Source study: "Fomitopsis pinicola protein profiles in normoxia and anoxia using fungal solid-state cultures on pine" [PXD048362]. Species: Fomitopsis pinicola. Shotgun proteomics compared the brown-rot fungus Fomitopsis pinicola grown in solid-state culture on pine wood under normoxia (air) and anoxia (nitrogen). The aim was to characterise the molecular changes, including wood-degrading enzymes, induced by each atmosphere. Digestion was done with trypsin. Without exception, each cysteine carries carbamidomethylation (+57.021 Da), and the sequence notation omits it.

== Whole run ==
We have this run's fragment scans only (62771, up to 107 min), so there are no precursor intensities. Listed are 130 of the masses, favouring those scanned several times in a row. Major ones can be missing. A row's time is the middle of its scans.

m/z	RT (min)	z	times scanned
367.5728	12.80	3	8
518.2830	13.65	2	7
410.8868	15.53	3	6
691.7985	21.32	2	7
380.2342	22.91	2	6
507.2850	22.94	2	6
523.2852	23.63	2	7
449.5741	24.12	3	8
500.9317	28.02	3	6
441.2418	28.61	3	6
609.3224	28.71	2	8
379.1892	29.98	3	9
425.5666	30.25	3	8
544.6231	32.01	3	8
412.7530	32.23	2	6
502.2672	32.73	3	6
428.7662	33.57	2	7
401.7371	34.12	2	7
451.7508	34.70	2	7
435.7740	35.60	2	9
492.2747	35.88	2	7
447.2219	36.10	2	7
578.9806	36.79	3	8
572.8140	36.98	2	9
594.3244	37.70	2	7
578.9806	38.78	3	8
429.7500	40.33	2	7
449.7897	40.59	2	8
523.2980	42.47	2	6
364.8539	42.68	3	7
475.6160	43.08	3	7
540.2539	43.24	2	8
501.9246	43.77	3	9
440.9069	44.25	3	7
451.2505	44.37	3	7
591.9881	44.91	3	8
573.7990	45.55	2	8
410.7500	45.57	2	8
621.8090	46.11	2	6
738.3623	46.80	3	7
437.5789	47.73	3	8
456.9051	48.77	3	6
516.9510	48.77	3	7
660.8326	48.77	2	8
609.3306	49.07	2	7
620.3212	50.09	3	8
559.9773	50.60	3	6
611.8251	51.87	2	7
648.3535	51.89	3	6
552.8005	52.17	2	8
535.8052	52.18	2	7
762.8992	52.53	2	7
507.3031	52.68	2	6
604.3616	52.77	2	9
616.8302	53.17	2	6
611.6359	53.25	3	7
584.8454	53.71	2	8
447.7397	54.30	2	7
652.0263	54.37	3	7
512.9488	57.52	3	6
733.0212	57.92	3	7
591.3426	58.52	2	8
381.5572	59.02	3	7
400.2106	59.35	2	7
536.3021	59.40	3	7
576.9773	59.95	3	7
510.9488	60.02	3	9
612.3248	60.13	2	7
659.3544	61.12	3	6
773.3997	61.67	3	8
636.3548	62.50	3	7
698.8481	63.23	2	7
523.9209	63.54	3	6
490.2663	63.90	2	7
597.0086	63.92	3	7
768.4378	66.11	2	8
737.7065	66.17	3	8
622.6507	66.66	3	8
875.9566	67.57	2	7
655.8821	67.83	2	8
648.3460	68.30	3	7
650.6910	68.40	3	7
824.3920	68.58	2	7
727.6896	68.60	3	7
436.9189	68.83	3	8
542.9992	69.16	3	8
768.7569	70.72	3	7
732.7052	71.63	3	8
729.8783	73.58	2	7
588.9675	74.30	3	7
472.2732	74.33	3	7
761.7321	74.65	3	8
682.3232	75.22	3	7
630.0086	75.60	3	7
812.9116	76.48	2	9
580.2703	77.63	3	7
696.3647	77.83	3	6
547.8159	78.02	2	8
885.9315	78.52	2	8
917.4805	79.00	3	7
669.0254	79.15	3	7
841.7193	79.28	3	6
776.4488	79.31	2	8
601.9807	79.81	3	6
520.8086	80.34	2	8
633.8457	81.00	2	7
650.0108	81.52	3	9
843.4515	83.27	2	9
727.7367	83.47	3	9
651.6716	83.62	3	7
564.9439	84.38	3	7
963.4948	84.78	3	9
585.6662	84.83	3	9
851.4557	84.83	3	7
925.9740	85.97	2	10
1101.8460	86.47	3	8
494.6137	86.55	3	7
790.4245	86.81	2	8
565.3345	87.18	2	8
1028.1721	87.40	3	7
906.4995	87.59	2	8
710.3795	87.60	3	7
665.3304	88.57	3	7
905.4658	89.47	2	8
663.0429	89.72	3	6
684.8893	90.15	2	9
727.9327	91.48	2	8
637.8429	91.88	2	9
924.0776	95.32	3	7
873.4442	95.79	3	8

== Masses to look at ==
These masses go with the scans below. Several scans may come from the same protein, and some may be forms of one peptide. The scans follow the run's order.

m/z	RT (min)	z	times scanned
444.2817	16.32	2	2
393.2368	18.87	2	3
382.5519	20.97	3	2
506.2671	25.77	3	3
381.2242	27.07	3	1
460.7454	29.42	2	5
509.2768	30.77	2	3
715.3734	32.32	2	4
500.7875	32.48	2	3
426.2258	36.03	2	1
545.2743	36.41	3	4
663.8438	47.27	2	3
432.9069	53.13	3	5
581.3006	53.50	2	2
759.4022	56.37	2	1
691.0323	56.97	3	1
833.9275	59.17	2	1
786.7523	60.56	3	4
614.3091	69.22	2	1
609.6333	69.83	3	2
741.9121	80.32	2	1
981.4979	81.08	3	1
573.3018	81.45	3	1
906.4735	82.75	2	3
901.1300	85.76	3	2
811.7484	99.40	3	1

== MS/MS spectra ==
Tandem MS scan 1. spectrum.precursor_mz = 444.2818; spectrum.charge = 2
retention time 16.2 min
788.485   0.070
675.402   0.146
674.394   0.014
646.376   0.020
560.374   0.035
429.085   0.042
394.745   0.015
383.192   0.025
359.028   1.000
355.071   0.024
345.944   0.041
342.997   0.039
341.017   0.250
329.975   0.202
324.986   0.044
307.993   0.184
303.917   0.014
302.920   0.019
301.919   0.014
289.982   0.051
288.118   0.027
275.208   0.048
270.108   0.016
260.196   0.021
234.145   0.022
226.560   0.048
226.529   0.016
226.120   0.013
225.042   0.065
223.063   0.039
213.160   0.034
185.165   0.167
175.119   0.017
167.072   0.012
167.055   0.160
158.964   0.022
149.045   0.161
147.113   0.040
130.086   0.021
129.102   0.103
Fragment matches: y1 = 147.113, y2 = 275.208, y5 = 560.374, y6 = 675.402, y7 = 788.485, y7++ = 394.745, b2 = 213.160, y1-H2O = 129.102, y1-NH3 = 130.086, a2 = 185.165
Assignment: VLDATIKK
ID confidence: 99%

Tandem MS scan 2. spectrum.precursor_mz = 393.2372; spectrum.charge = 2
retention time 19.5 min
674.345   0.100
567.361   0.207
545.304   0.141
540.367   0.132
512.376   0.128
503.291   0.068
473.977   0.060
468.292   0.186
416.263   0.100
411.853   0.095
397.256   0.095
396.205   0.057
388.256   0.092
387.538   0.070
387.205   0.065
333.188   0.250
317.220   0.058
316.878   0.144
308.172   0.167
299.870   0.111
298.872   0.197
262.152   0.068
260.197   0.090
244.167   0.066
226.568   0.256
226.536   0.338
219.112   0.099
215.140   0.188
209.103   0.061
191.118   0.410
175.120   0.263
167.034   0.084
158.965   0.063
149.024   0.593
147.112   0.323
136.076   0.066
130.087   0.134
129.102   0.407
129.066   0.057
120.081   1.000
Fragment matches: y1 = 147.112, y2 = 260.197, y3 = 397.256, y4 = 468.292, y5 = 567.361, b2 = 219.112, y1-H2O = 129.102, y1-NH3 = 130.087, a2 = 191.118, VAH internal = 308.172, imm(F) = 120.081
Assignment: AFVAHLK
ID confidence: 98%

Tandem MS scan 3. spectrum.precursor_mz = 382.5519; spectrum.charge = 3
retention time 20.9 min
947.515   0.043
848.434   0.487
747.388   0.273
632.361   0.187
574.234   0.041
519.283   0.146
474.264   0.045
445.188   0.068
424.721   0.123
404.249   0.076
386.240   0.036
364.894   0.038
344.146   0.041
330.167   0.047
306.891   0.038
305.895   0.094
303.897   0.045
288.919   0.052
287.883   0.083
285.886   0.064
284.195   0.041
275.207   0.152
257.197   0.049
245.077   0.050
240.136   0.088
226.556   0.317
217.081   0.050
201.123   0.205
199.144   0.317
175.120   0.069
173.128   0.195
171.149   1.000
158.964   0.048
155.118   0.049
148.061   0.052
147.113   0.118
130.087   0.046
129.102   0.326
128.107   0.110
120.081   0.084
Fragment matches: y1 = 147.113, y2 = 275.207, y3 = 404.249, y5 = 632.361, y6 = 747.388, y7 = 848.434, y7++ = 424.721, b2 = 199.144, y1-H2O = 129.102, y1-NH3 = 130.087, y2-H2O = 257.197, y3-H2O = 386.240, a2 = 171.149, VT-CO internal = 173.128, VT internal = 201.123, TD internal = 217.081, DE internal = 245.077, TDL internal = 330.167, DLD internal = 344.146
Assignment: VVVTDLDEKK
ID confidence: 99%

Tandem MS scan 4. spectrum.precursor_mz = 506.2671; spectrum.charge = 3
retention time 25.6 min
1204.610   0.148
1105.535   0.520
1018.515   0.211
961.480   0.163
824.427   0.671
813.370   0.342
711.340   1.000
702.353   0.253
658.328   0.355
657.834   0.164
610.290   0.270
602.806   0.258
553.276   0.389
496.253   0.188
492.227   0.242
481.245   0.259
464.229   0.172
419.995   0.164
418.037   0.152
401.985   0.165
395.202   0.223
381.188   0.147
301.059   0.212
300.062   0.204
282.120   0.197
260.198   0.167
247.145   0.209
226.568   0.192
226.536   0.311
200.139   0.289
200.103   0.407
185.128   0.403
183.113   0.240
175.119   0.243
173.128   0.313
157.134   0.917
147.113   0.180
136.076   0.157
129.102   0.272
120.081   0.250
Fragment matches: y1 = 175.119, y3 = 395.202, y4 = 496.253, y5 = 610.290, y6 = 711.340, y7 = 824.427, y8 = 961.480, y8++ = 481.245, y9 = 1018.515, y10 = 1105.535, y10++ = 553.276, y11 = 1204.610, y11++ = 602.806, y13++ = 702.353, b2 = 185.128, y12-H2O++ = 657.834, y12-NH3++ = 658.328, a2 = 157.134, AQ internal = 200.103, SGH internal = 282.120, VSGH internal = 381.188, imm(Y) = 136.076
Assignment: LAQVSGHLTNTYGR
ID confidence: 99%

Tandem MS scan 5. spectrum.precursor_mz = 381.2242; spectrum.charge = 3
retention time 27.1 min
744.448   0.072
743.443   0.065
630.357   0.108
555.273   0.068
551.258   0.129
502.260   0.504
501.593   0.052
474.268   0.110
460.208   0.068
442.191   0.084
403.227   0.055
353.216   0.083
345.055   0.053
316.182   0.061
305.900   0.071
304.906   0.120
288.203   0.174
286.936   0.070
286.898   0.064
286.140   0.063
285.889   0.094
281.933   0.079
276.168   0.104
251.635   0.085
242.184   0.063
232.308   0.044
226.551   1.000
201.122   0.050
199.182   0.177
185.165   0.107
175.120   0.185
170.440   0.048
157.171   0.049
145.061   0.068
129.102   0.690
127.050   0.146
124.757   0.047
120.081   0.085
Fragment matches: y1 = 175.120, y2 = 276.168, y4 = 502.260, y4++ = 251.635, y5 = 630.357, y6 = 743.443, b3 = 286.140, a2 = 145.061
Assignment: GDLIIKPETR
ID confidence: 99%

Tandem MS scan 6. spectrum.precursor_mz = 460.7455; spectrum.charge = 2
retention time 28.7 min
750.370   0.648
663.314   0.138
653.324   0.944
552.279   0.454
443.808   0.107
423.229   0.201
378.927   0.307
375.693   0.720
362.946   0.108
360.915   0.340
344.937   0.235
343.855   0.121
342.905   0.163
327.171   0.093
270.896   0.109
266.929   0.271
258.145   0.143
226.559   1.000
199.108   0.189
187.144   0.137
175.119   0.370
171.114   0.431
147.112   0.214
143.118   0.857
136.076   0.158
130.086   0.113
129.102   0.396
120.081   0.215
Fragment matches: y1 = 175.119, y3 = 423.229, y4 = 552.279, y5 = 653.324, y5++ = 327.171, y6 = 750.370, y6++ = 375.693, b2 = 171.114, a2 = 143.118, PT internal = 199.108, imm(F) = 120.081
Assignment: AVPTEFTR
ID confidence: 99%

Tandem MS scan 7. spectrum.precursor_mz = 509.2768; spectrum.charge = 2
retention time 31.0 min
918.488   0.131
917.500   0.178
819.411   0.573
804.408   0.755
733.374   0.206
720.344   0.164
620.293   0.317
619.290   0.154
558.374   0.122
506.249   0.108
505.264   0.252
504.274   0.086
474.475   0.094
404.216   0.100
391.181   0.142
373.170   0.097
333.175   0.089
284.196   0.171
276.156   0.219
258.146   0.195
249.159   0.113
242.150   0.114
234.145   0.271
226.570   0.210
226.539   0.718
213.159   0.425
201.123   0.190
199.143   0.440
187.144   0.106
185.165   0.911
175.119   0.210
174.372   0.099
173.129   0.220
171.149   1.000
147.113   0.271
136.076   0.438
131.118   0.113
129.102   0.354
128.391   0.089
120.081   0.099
Compared with scan 3, the neutral mass is about 128.09 Da lighter. Shared peaks include scan 3's b2 and y1. Moved by the same mass: that scan's y3 to 276.156 (y2 here), y5 to 504.274 (y4 here), y6 to 619.290 (y5 here), y7 to 720.344 (y6 here).
Fragment matches: y1 = 147.113, y2 = 276.156, y3 = 391.181, y4 = 504.274, y5 = 619.290, y6 = 720.344, y7 = 819.411, y8 = 918.488, b2 = 199.143, y1-H2O = 129.102, y2-H2O = 258.146, y3-H2O = 373.170, a2 = 171.149
Assignment: VVVTDLDEK
ID confidence: 99%
Probable second peptide in the scan: VLAIDTGAEK (2+), giving b2 = 213.159, b3 = 284.196, y4 = 404.216, y5 = 505.264, y6 = 620.293, y7 = 733.374, y8 = 804.408, y9 = 917.500

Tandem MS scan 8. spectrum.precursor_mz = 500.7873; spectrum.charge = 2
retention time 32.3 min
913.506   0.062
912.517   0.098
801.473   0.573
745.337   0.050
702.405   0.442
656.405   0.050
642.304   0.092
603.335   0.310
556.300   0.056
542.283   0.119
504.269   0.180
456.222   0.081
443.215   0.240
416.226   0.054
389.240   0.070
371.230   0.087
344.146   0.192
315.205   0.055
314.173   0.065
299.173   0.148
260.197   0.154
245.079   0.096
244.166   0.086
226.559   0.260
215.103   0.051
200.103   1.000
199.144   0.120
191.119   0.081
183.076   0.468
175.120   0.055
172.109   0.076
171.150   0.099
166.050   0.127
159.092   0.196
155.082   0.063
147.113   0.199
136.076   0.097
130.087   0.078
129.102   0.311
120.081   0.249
Fragment matches: y1 = 147.113, y2 = 260.197, y3 = 389.240, y4 = 504.269, y5 = 603.335, y6 = 702.405, y7 = 801.473, b2 = 200.103, b3 = 299.173, y1-H2O = 129.102, y1-NH3 = 130.087, y3-H2O = 371.230, b2-NH3 = 183.076, a2 = 172.109, VV-CO internal = 171.150, VV internal = 199.144, VD internal = 215.103, DE internal = 245.079, VVD internal = 314.173, VDE internal = 344.146, VVDE internal = 443.215
Assignment: AQVVVDEIK
ID confidence: 99%

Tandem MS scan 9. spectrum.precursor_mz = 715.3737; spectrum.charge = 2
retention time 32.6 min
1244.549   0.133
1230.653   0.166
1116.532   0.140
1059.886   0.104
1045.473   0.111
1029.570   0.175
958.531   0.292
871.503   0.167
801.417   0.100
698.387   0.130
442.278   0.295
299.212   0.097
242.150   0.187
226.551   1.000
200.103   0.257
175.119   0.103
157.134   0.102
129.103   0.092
Fragment matches: y1 = 175.119, y4 = 442.278, y9 = 871.503, y10 = 958.531, y11 = 1029.570, y13 = 1230.653, b2 = 200.103
Assignment: AQNSASGTSAIPLGR
ID confidence: 90%

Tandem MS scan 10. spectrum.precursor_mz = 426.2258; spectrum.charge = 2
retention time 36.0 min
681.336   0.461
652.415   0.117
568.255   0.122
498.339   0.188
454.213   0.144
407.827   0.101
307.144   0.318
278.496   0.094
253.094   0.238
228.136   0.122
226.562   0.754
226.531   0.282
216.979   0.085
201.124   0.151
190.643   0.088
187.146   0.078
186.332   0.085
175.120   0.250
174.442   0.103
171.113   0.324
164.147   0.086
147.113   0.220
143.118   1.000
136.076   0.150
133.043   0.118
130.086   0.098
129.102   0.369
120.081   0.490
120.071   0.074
Fragment matches: y1 = 147.113, y2 = 307.144, y3 = 454.213, y4 = 568.255, y5 = 681.336, b2 = 171.113, y1-H2O = 129.102, y1-NH3 = 130.086, a2 = 143.118, LN internal = 228.136, imm(F) = 120.081, imm(C(cam)) = 133.043
Assignment: AVLNFCK
ID confidence: 99%

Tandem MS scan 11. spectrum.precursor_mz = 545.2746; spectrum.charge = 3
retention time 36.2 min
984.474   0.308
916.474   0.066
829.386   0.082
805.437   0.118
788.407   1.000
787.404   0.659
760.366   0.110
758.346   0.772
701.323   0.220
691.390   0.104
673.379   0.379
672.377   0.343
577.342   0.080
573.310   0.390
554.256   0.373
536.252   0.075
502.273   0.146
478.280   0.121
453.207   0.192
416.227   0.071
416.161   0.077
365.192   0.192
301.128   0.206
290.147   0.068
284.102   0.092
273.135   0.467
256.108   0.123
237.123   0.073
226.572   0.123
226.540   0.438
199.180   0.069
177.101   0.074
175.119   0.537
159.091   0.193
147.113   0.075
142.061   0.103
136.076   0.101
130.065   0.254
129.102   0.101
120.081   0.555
Fragment matches: y1 = 175.119, y2 = 290.147, y3 = 453.207, y4 = 554.256, y5 = 701.323, y6 = 758.346, y7 = 829.386, b3 = 365.192, b4 = 478.280, b5 = 577.342, b6 = 691.390, b7 = 805.437, y4-H2O = 536.252, b6-H2O = 673.379, b7-NH3 = 788.407, b9-NH3 = 916.474, imm(F) = 120.081, imm(Y) = 136.076
Assignment: LNHIVNNAGFTYDR
ID confidence: 99%
Probable second peptide in the scan: NWDVANNVR (2+), giving b2 = 301.128, y4 = 502.273, y5 = 573.310, y6 = 672.377, y7 = 787.404

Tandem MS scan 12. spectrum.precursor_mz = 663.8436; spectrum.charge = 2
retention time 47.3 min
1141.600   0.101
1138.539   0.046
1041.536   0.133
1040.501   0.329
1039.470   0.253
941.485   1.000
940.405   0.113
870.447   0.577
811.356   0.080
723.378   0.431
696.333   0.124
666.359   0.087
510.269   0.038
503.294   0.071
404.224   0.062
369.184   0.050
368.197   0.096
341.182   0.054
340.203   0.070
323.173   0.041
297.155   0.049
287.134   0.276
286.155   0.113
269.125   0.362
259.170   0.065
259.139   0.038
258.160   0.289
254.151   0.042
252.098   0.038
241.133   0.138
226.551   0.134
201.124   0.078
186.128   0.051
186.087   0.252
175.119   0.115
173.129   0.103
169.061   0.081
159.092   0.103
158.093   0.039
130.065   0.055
Fragment matches: y1 = 175.119, y3 = 404.224, y4 = 503.294, y5 = 666.359, y6 = 723.378, y7 = 870.447, y8 = 941.485, y10 = 1141.600, b2 = 186.087, b3 = 287.134, b2-NH3 = 169.061, b3-H2O = 269.125, b4-H2O = 368.197, a2 = 158.093, a3 = 259.139, TV-CO internal = 173.129, TV internal = 201.124
Assignment: ANTVAFGYVQTR
ID confidence: 99%
Probable second peptide in the scan: WVVEDGEYTAR (2+), giving b2 = 286.155, y4 = 510.269, y6 = 696.333, y7 = 811.356, y8 = 940.405, y9 = 1039.470, y10 = 1138.539

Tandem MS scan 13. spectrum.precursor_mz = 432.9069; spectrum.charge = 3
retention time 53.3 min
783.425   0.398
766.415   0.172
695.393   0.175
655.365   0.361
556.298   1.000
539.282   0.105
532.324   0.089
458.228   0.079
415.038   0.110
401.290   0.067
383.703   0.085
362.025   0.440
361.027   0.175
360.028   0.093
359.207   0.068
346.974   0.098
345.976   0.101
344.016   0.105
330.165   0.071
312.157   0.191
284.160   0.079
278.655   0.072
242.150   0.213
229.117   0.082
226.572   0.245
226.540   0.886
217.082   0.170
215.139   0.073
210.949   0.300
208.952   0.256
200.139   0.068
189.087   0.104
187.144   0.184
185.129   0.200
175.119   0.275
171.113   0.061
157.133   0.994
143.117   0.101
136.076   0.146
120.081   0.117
Fragment matches: y1 = 175.119, y4 = 556.298, y4++ = 278.655, y5 = 655.365, y6 = 783.425, b2 = 185.129, y6-NH3++ = 383.703, a2 = 157.133, TI-CO internal = 187.144, DT-CO internal = 189.087, TI internal = 215.139, DT internal = 217.082, LD internal = 229.117, IQ internal = 242.150, LDT-H2O internal = 312.157, LDT internal = 330.165, DTIQ internal = 458.228, imm(F) = 120.081
Assignment: ALDTIQVPFHR
ID confidence: 99%

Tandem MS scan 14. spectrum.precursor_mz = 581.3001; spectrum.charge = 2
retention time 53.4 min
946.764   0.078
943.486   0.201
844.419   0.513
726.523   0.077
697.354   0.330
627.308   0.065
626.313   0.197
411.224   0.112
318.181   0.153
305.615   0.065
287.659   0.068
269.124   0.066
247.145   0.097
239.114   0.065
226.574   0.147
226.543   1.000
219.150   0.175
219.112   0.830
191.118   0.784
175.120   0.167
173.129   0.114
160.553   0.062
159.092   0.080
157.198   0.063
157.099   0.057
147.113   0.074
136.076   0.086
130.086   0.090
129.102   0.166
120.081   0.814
Fragment matches: y1 = 147.113, y3 = 411.224, y5 = 626.313, y6 = 697.354, y7 = 844.419, y8 = 943.486, b2 = 219.112, b3 = 318.181, y1-H2O = 129.102, y1-NH3 = 130.086, a2 = 191.118, FV-CO internal = 219.150, FV internal = 247.145, imm(F) = 120.081, imm(Y) = 136.076
Assignment: AFVFASQYTK
ID confidence: 99%

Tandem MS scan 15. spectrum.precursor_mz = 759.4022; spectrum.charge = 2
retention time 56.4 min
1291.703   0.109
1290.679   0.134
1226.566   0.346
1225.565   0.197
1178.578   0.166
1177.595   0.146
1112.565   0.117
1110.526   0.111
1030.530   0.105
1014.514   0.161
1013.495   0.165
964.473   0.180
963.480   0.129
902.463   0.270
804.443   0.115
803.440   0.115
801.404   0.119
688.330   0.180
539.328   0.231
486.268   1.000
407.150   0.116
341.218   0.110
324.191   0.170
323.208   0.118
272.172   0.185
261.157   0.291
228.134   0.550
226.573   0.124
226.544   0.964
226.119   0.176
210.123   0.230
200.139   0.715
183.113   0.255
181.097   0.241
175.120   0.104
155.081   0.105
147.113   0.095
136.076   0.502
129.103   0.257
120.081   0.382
Fragment matches: y1 = 147.113, y2 = 261.157, y4 = 486.268, y6 = 688.330, y7 = 801.404, y8 = 902.463, y9 = 1030.530, y10 = 1177.595, y11 = 1290.679, b2 = 228.134, b3 = 341.218, y1-H2O = 129.103, y9-NH3 = 1013.495, b2-H2O = 210.123, b3-H2O = 323.208, b3-NH3 = 324.191, b9-H2O = 1014.514, b10-NH3 = 1112.565, a2 = 200.139, PQ internal = 226.119, imm(F) = 120.081
Assignment: QVIFQTLSDPQNK
ID confidence: 99%

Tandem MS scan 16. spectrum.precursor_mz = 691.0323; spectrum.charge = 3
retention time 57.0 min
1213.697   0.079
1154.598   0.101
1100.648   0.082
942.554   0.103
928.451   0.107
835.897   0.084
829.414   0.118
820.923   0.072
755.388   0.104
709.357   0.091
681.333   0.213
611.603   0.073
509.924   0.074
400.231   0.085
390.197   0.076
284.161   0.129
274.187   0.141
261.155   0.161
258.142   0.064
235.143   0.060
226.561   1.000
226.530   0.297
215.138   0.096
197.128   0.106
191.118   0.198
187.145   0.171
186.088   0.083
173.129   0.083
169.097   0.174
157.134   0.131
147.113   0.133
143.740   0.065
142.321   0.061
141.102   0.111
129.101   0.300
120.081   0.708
Fragment matches: y1 = 147.113, y2 = 261.155, y3 = 390.197, y14++ = 755.388, b2 = 215.138, y1-H2O = 129.101, b2-H2O = 197.128, b3-H2O = 284.161, a2 = 187.145, imm(F) = 120.081
Assignment: ITSLFGGQHVQEVTAIENK
ID confidence: 90%

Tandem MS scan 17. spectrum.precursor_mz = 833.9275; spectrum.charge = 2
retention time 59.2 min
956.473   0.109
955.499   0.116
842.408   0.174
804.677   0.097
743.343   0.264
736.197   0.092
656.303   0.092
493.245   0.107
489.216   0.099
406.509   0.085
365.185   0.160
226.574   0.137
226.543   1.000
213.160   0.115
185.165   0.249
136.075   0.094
Fragment matches: y3 = 365.185, y5 = 493.245, y6 = 656.303, y7 = 743.343, y8 = 842.408, y9 = 955.499, b2 = 213.160, a2 = 185.165, imm(Y) = 136.075
Assignment: VLGQDAQLVSYGAMSK
ID confidence: 90%

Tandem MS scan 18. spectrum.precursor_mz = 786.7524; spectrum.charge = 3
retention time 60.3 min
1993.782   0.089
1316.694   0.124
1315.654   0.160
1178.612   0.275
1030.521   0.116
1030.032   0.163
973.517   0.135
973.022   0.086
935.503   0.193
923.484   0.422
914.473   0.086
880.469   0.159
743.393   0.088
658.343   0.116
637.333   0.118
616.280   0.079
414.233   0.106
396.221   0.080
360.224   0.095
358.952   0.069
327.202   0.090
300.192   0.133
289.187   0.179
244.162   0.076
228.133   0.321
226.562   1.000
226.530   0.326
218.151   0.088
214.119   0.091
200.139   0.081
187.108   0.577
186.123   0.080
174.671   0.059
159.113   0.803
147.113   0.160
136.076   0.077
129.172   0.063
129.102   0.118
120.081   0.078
Fragment matches: y1 = 147.113, y2 = 218.151, y3 = 289.187, y4 = 360.224, y6 = 637.333, y9 = 935.503, y12 = 1178.612, y13 = 1315.654, y13++ = 658.343, y15++ = 743.393, y19++ = 923.484, y20++ = 973.022, y21++ = 1030.032, b2 = 187.108, b3 = 300.192, b4 = 414.233, y1-H2O = 129.102, y2-H2O = 200.139, y19-H2O++ = 914.473, b4-H2O = 396.221, a2 = 159.113, NV-CO internal = 186.123, NV internal = 214.119, IN internal = 228.133, VIN internal = 327.202, imm(Y) = 136.076, y20++ isotope = 973.517
Assignment: SVINVSSVSGLHGSVGQINYAAAK
ID confidence: 99%

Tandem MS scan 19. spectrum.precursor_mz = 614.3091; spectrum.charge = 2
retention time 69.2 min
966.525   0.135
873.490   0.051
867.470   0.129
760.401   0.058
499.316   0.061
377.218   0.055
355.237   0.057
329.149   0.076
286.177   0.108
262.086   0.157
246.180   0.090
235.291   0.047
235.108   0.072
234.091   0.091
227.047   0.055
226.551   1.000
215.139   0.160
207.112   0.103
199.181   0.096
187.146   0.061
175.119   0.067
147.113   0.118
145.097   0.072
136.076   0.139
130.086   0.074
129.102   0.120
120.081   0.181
Fragment matches: y1 = 147.113, y2 = 246.180, y3 = 377.218, y7 = 867.470, y8 = 966.525, b2 = 262.086, y1-H2O = 129.102, y1-NH3 = 130.086, a2 = 234.091, imm(F) = 120.081
Assignment: TCVETLFMVK
ID confidence: 99%

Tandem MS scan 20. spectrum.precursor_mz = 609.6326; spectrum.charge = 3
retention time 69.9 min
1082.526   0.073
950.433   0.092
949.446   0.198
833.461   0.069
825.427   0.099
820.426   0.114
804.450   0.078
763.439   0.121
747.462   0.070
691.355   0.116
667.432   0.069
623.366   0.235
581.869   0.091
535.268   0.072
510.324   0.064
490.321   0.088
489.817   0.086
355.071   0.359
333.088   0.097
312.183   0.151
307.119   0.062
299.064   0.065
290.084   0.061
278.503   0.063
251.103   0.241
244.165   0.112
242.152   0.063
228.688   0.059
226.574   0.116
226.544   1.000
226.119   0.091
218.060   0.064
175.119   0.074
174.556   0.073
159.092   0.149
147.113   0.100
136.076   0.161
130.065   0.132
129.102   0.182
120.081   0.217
Fragment matches: y1 = 175.119, y2 = 312.183, y5 = 623.366, y7 = 825.427, y9 = 1082.526, a2 = 251.103, imm(Y) = 136.076, imm(W) = 159.092
Assignment: DYPQLQAWSDPITHR
ID confidence: 90%

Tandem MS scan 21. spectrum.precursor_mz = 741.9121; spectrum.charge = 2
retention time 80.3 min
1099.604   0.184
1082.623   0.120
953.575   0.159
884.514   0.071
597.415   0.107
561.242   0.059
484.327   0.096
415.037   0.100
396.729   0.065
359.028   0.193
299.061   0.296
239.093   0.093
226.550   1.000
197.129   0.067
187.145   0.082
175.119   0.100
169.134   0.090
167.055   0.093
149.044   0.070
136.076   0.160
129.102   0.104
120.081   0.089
Fragment matches: y1 = 175.119, y4 = 484.327, y5 = 597.415, y8 = 953.575, y9 = 1082.623
Assignment: ADLTEDQILPVLR
ID confidence: 90%

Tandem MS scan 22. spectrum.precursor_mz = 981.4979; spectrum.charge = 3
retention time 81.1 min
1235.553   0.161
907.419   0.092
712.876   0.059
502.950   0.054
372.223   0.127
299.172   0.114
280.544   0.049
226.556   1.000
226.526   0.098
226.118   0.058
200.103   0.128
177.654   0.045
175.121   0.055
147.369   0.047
Fragment matches: y3 = 372.223, y8 = 907.419, y12 = 1235.553, b2 = 200.103, b3 = 299.172, b15++ = 712.876
Assignment: AQVVVDEIKAAGGDALAVGGDVSADDFPQK
ID confidence: 60%

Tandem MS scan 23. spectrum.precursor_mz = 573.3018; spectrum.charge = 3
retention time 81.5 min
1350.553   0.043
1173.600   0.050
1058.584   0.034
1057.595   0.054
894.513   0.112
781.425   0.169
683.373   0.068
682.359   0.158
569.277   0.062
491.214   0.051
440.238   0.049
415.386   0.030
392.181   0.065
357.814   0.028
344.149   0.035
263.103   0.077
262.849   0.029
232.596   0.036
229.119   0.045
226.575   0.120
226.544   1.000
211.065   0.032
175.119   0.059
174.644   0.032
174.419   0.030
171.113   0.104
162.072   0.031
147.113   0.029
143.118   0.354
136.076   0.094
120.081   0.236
Fragment matches: y1 = 175.119, y4 = 440.238, y5 = 569.277, y6 = 682.359, y7 = 781.425, y8 = 894.513, y9 = 1057.595, b2 = 171.113, a2 = 143.118, DL internal = 229.119, FD internal = 263.103, LDY internal = 392.181, FDLD internal = 491.214, imm(F) = 120.081, imm(Y) = 136.076
Assignment: AVFDLDYLVIEGHAR
ID confidence: 99%

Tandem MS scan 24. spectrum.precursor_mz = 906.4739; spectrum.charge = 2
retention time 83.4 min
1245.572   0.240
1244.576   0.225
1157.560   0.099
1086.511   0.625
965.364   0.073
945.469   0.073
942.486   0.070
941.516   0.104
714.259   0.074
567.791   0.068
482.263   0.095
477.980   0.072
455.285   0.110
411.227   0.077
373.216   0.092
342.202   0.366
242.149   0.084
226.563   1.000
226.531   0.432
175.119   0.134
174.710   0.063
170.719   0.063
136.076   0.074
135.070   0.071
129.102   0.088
Fragment matches: none
Assignment: unknown

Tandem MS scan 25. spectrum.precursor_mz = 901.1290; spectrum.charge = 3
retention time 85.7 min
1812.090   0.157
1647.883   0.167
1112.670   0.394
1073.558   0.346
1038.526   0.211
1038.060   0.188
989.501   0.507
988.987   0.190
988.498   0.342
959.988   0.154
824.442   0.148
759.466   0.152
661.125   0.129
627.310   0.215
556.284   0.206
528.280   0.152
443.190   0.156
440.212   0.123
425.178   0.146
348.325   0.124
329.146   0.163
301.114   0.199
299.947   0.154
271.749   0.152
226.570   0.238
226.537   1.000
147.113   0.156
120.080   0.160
Fragment matches: y1 = 147.113, y7 = 759.466, y10 = 1112.670, y15 = 1647.883, y15++ = 824.442, y18++ = 959.988, y19++ = 988.498, y21++ = 1073.558, b6 = 443.190, b8 = 627.310, b6-H2O = 425.178, AGGD internal = 301.114, VGGD internal = 329.146, imm(F) = 120.080
Assignment: AAGGDALAVGGDVSADDFPQKVLDATIK
ID confidence: 90%

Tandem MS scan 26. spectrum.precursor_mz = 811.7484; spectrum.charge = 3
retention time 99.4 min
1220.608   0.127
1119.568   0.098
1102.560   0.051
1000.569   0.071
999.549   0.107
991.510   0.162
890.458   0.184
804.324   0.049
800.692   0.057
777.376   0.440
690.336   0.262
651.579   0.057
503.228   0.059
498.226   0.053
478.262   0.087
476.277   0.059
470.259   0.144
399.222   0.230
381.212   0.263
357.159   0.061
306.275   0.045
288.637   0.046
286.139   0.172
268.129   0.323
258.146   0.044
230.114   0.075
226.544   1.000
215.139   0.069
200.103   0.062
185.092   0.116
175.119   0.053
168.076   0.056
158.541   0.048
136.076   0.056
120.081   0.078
Fragment matches: y1 = 175.119, y4 = 478.262, y6 = 690.336, y7 = 777.376, y8 = 890.458, y9 = 991.510, y10 = 1119.568, y11 = 1220.608, b2 = 185.092, b3 = 286.139, b4 = 399.222, b5 = 470.259, y5-NH3++ = 288.637, b3-H2O = 268.129, b4-H2O = 381.212, a3 = 258.146, AQ internal = 200.103, TL internal = 215.139, TQ internal = 230.114, LTQC internal = 503.228
Assignment: (ac)-AATLAQLTQCLTQTLSPDTTTR
ID confidence: 99%

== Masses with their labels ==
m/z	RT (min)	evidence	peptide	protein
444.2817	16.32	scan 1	VLDATIKK	NAD-binding protein (S8E8I2)
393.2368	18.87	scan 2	AFVAHLK	enoyl-[acyl-carrier-protein] reductase (S8F705)
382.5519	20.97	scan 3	VVVTDLDEKK	NAD-binding protein (S8E8I2)
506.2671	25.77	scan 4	LAQVSGHLTNTYGR	NAD-binding protein (S8E8I2)
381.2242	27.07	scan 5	GDLIIKPETR	Importin N-terminal domain-containing protein (S8E389)
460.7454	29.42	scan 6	AVPTEFTR	Importin N-terminal domain-containing protein (S8E389)
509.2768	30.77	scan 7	VVVTDLDEK	NAD-binding protein (S8E8I2)
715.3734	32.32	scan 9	AQNSASGTSAIPLGR	NAD-binding protein (S8E8I2)
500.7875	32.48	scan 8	AQVVVDEIK	NAD-binding protein (S8E8I2)
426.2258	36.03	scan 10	AVLNFCK	Importin N-terminal domain-containing protein (S8E389)
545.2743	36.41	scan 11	LNHIVNNAGFTYDR	NAD-binding protein (S8E8I2)
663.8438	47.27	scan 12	ANTVAFGYVQTR	NAD-binding protein (S8E8I2)
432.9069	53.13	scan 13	ALDTIQVPFHR	Importin N-terminal domain-containing protein (S8E389)
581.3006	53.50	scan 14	AFVFASQYTK	Importin N-terminal domain-containing protein (S8E389)
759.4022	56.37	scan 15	QVIFQTLSDPQNK	Importin N-terminal domain-containing protein (S8E389)
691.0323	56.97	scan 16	ITSLFGGQHVQEVTAIENK	Glycosyltransferase family 24 protein (S8DZ58)
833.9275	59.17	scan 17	VLGQDAQLVSYGAMSK	enoyl-[acyl-carrier-protein] reductase (S8F705)
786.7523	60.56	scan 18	SVINVSSVSGLHGSVGQINYAAAK	NAD-binding protein (S8E8I2)
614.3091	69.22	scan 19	TCVETLFMVK	Importin N-terminal domain-containing protein (S8E389)
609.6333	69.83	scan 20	DYPQLQAWSDPITHR	Importin N-terminal domain-containing protein (S8E389)
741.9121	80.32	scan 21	ADLTEDQILPVLR	Importin N-terminal domain-containing protein (S8E389)
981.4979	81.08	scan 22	AQVVVDEIKAAGGDALAVGGDVSADDFPQK (uncertain)	NAD-binding protein (S8E8I2), if the peptide is right
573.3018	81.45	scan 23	AVFDLDYLVIEGHAR	Glycosyltransferase family 24 protein (S8DZ58)
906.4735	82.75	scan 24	unassigned	-
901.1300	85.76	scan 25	AAGGDALAVGGDVSADDFPQKVLDATIK	NAD-binding protein (S8E8I2)
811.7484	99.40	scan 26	(ac)-AATLAQLTQCLTQTLSPDTTTR	Importin N-terminal domain-containing protein (S8E389)

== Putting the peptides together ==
- Scans 1, 3, 4, 7, 8, 9, 11, 12, 18 and 25: 10 peptides of NAD-binding protein (FOMPIDRAFT_1024125, S8E8I2, Fomitopsis schrenkii). These scans cover residues 5-18, 49-96, 100-113, 155-178, 199-210 and 235-249 of its 284 residues. Scan 22 may belong here too.
- Scans 2 and 17: 2 peptides of enoyl-[acyl-carrier-protein] reductase (FOMPIDRAFT_162875, S8F705, Fomitopsis schrenkii). These scans cover residues 247-253 and 279-294 of its 388 residues.
- Scans 5, 6, 10, 13, 14, 15, 19, 20, 21 and 26: 10 peptides of Importin N-terminal domain-containing protein (FOMPIDRAFT_1037743, S8E389, Fomitopsis schrenkii). These scans cover residues 2-23, 100-112, 165-177, 207-216, 268-278, 502-511, 545-551, 729-743, 885-894 and 905-912 of its 1049 residues.
- Scans 16 and 23: 2 peptides of Glycosyltransferase family 24 protein (FOMPIDRAFT_100935, S8DZ58, Fomitopsis schrenkii). These scans cover residues 1115-1129 and 1255-1273 of its 1599 residues.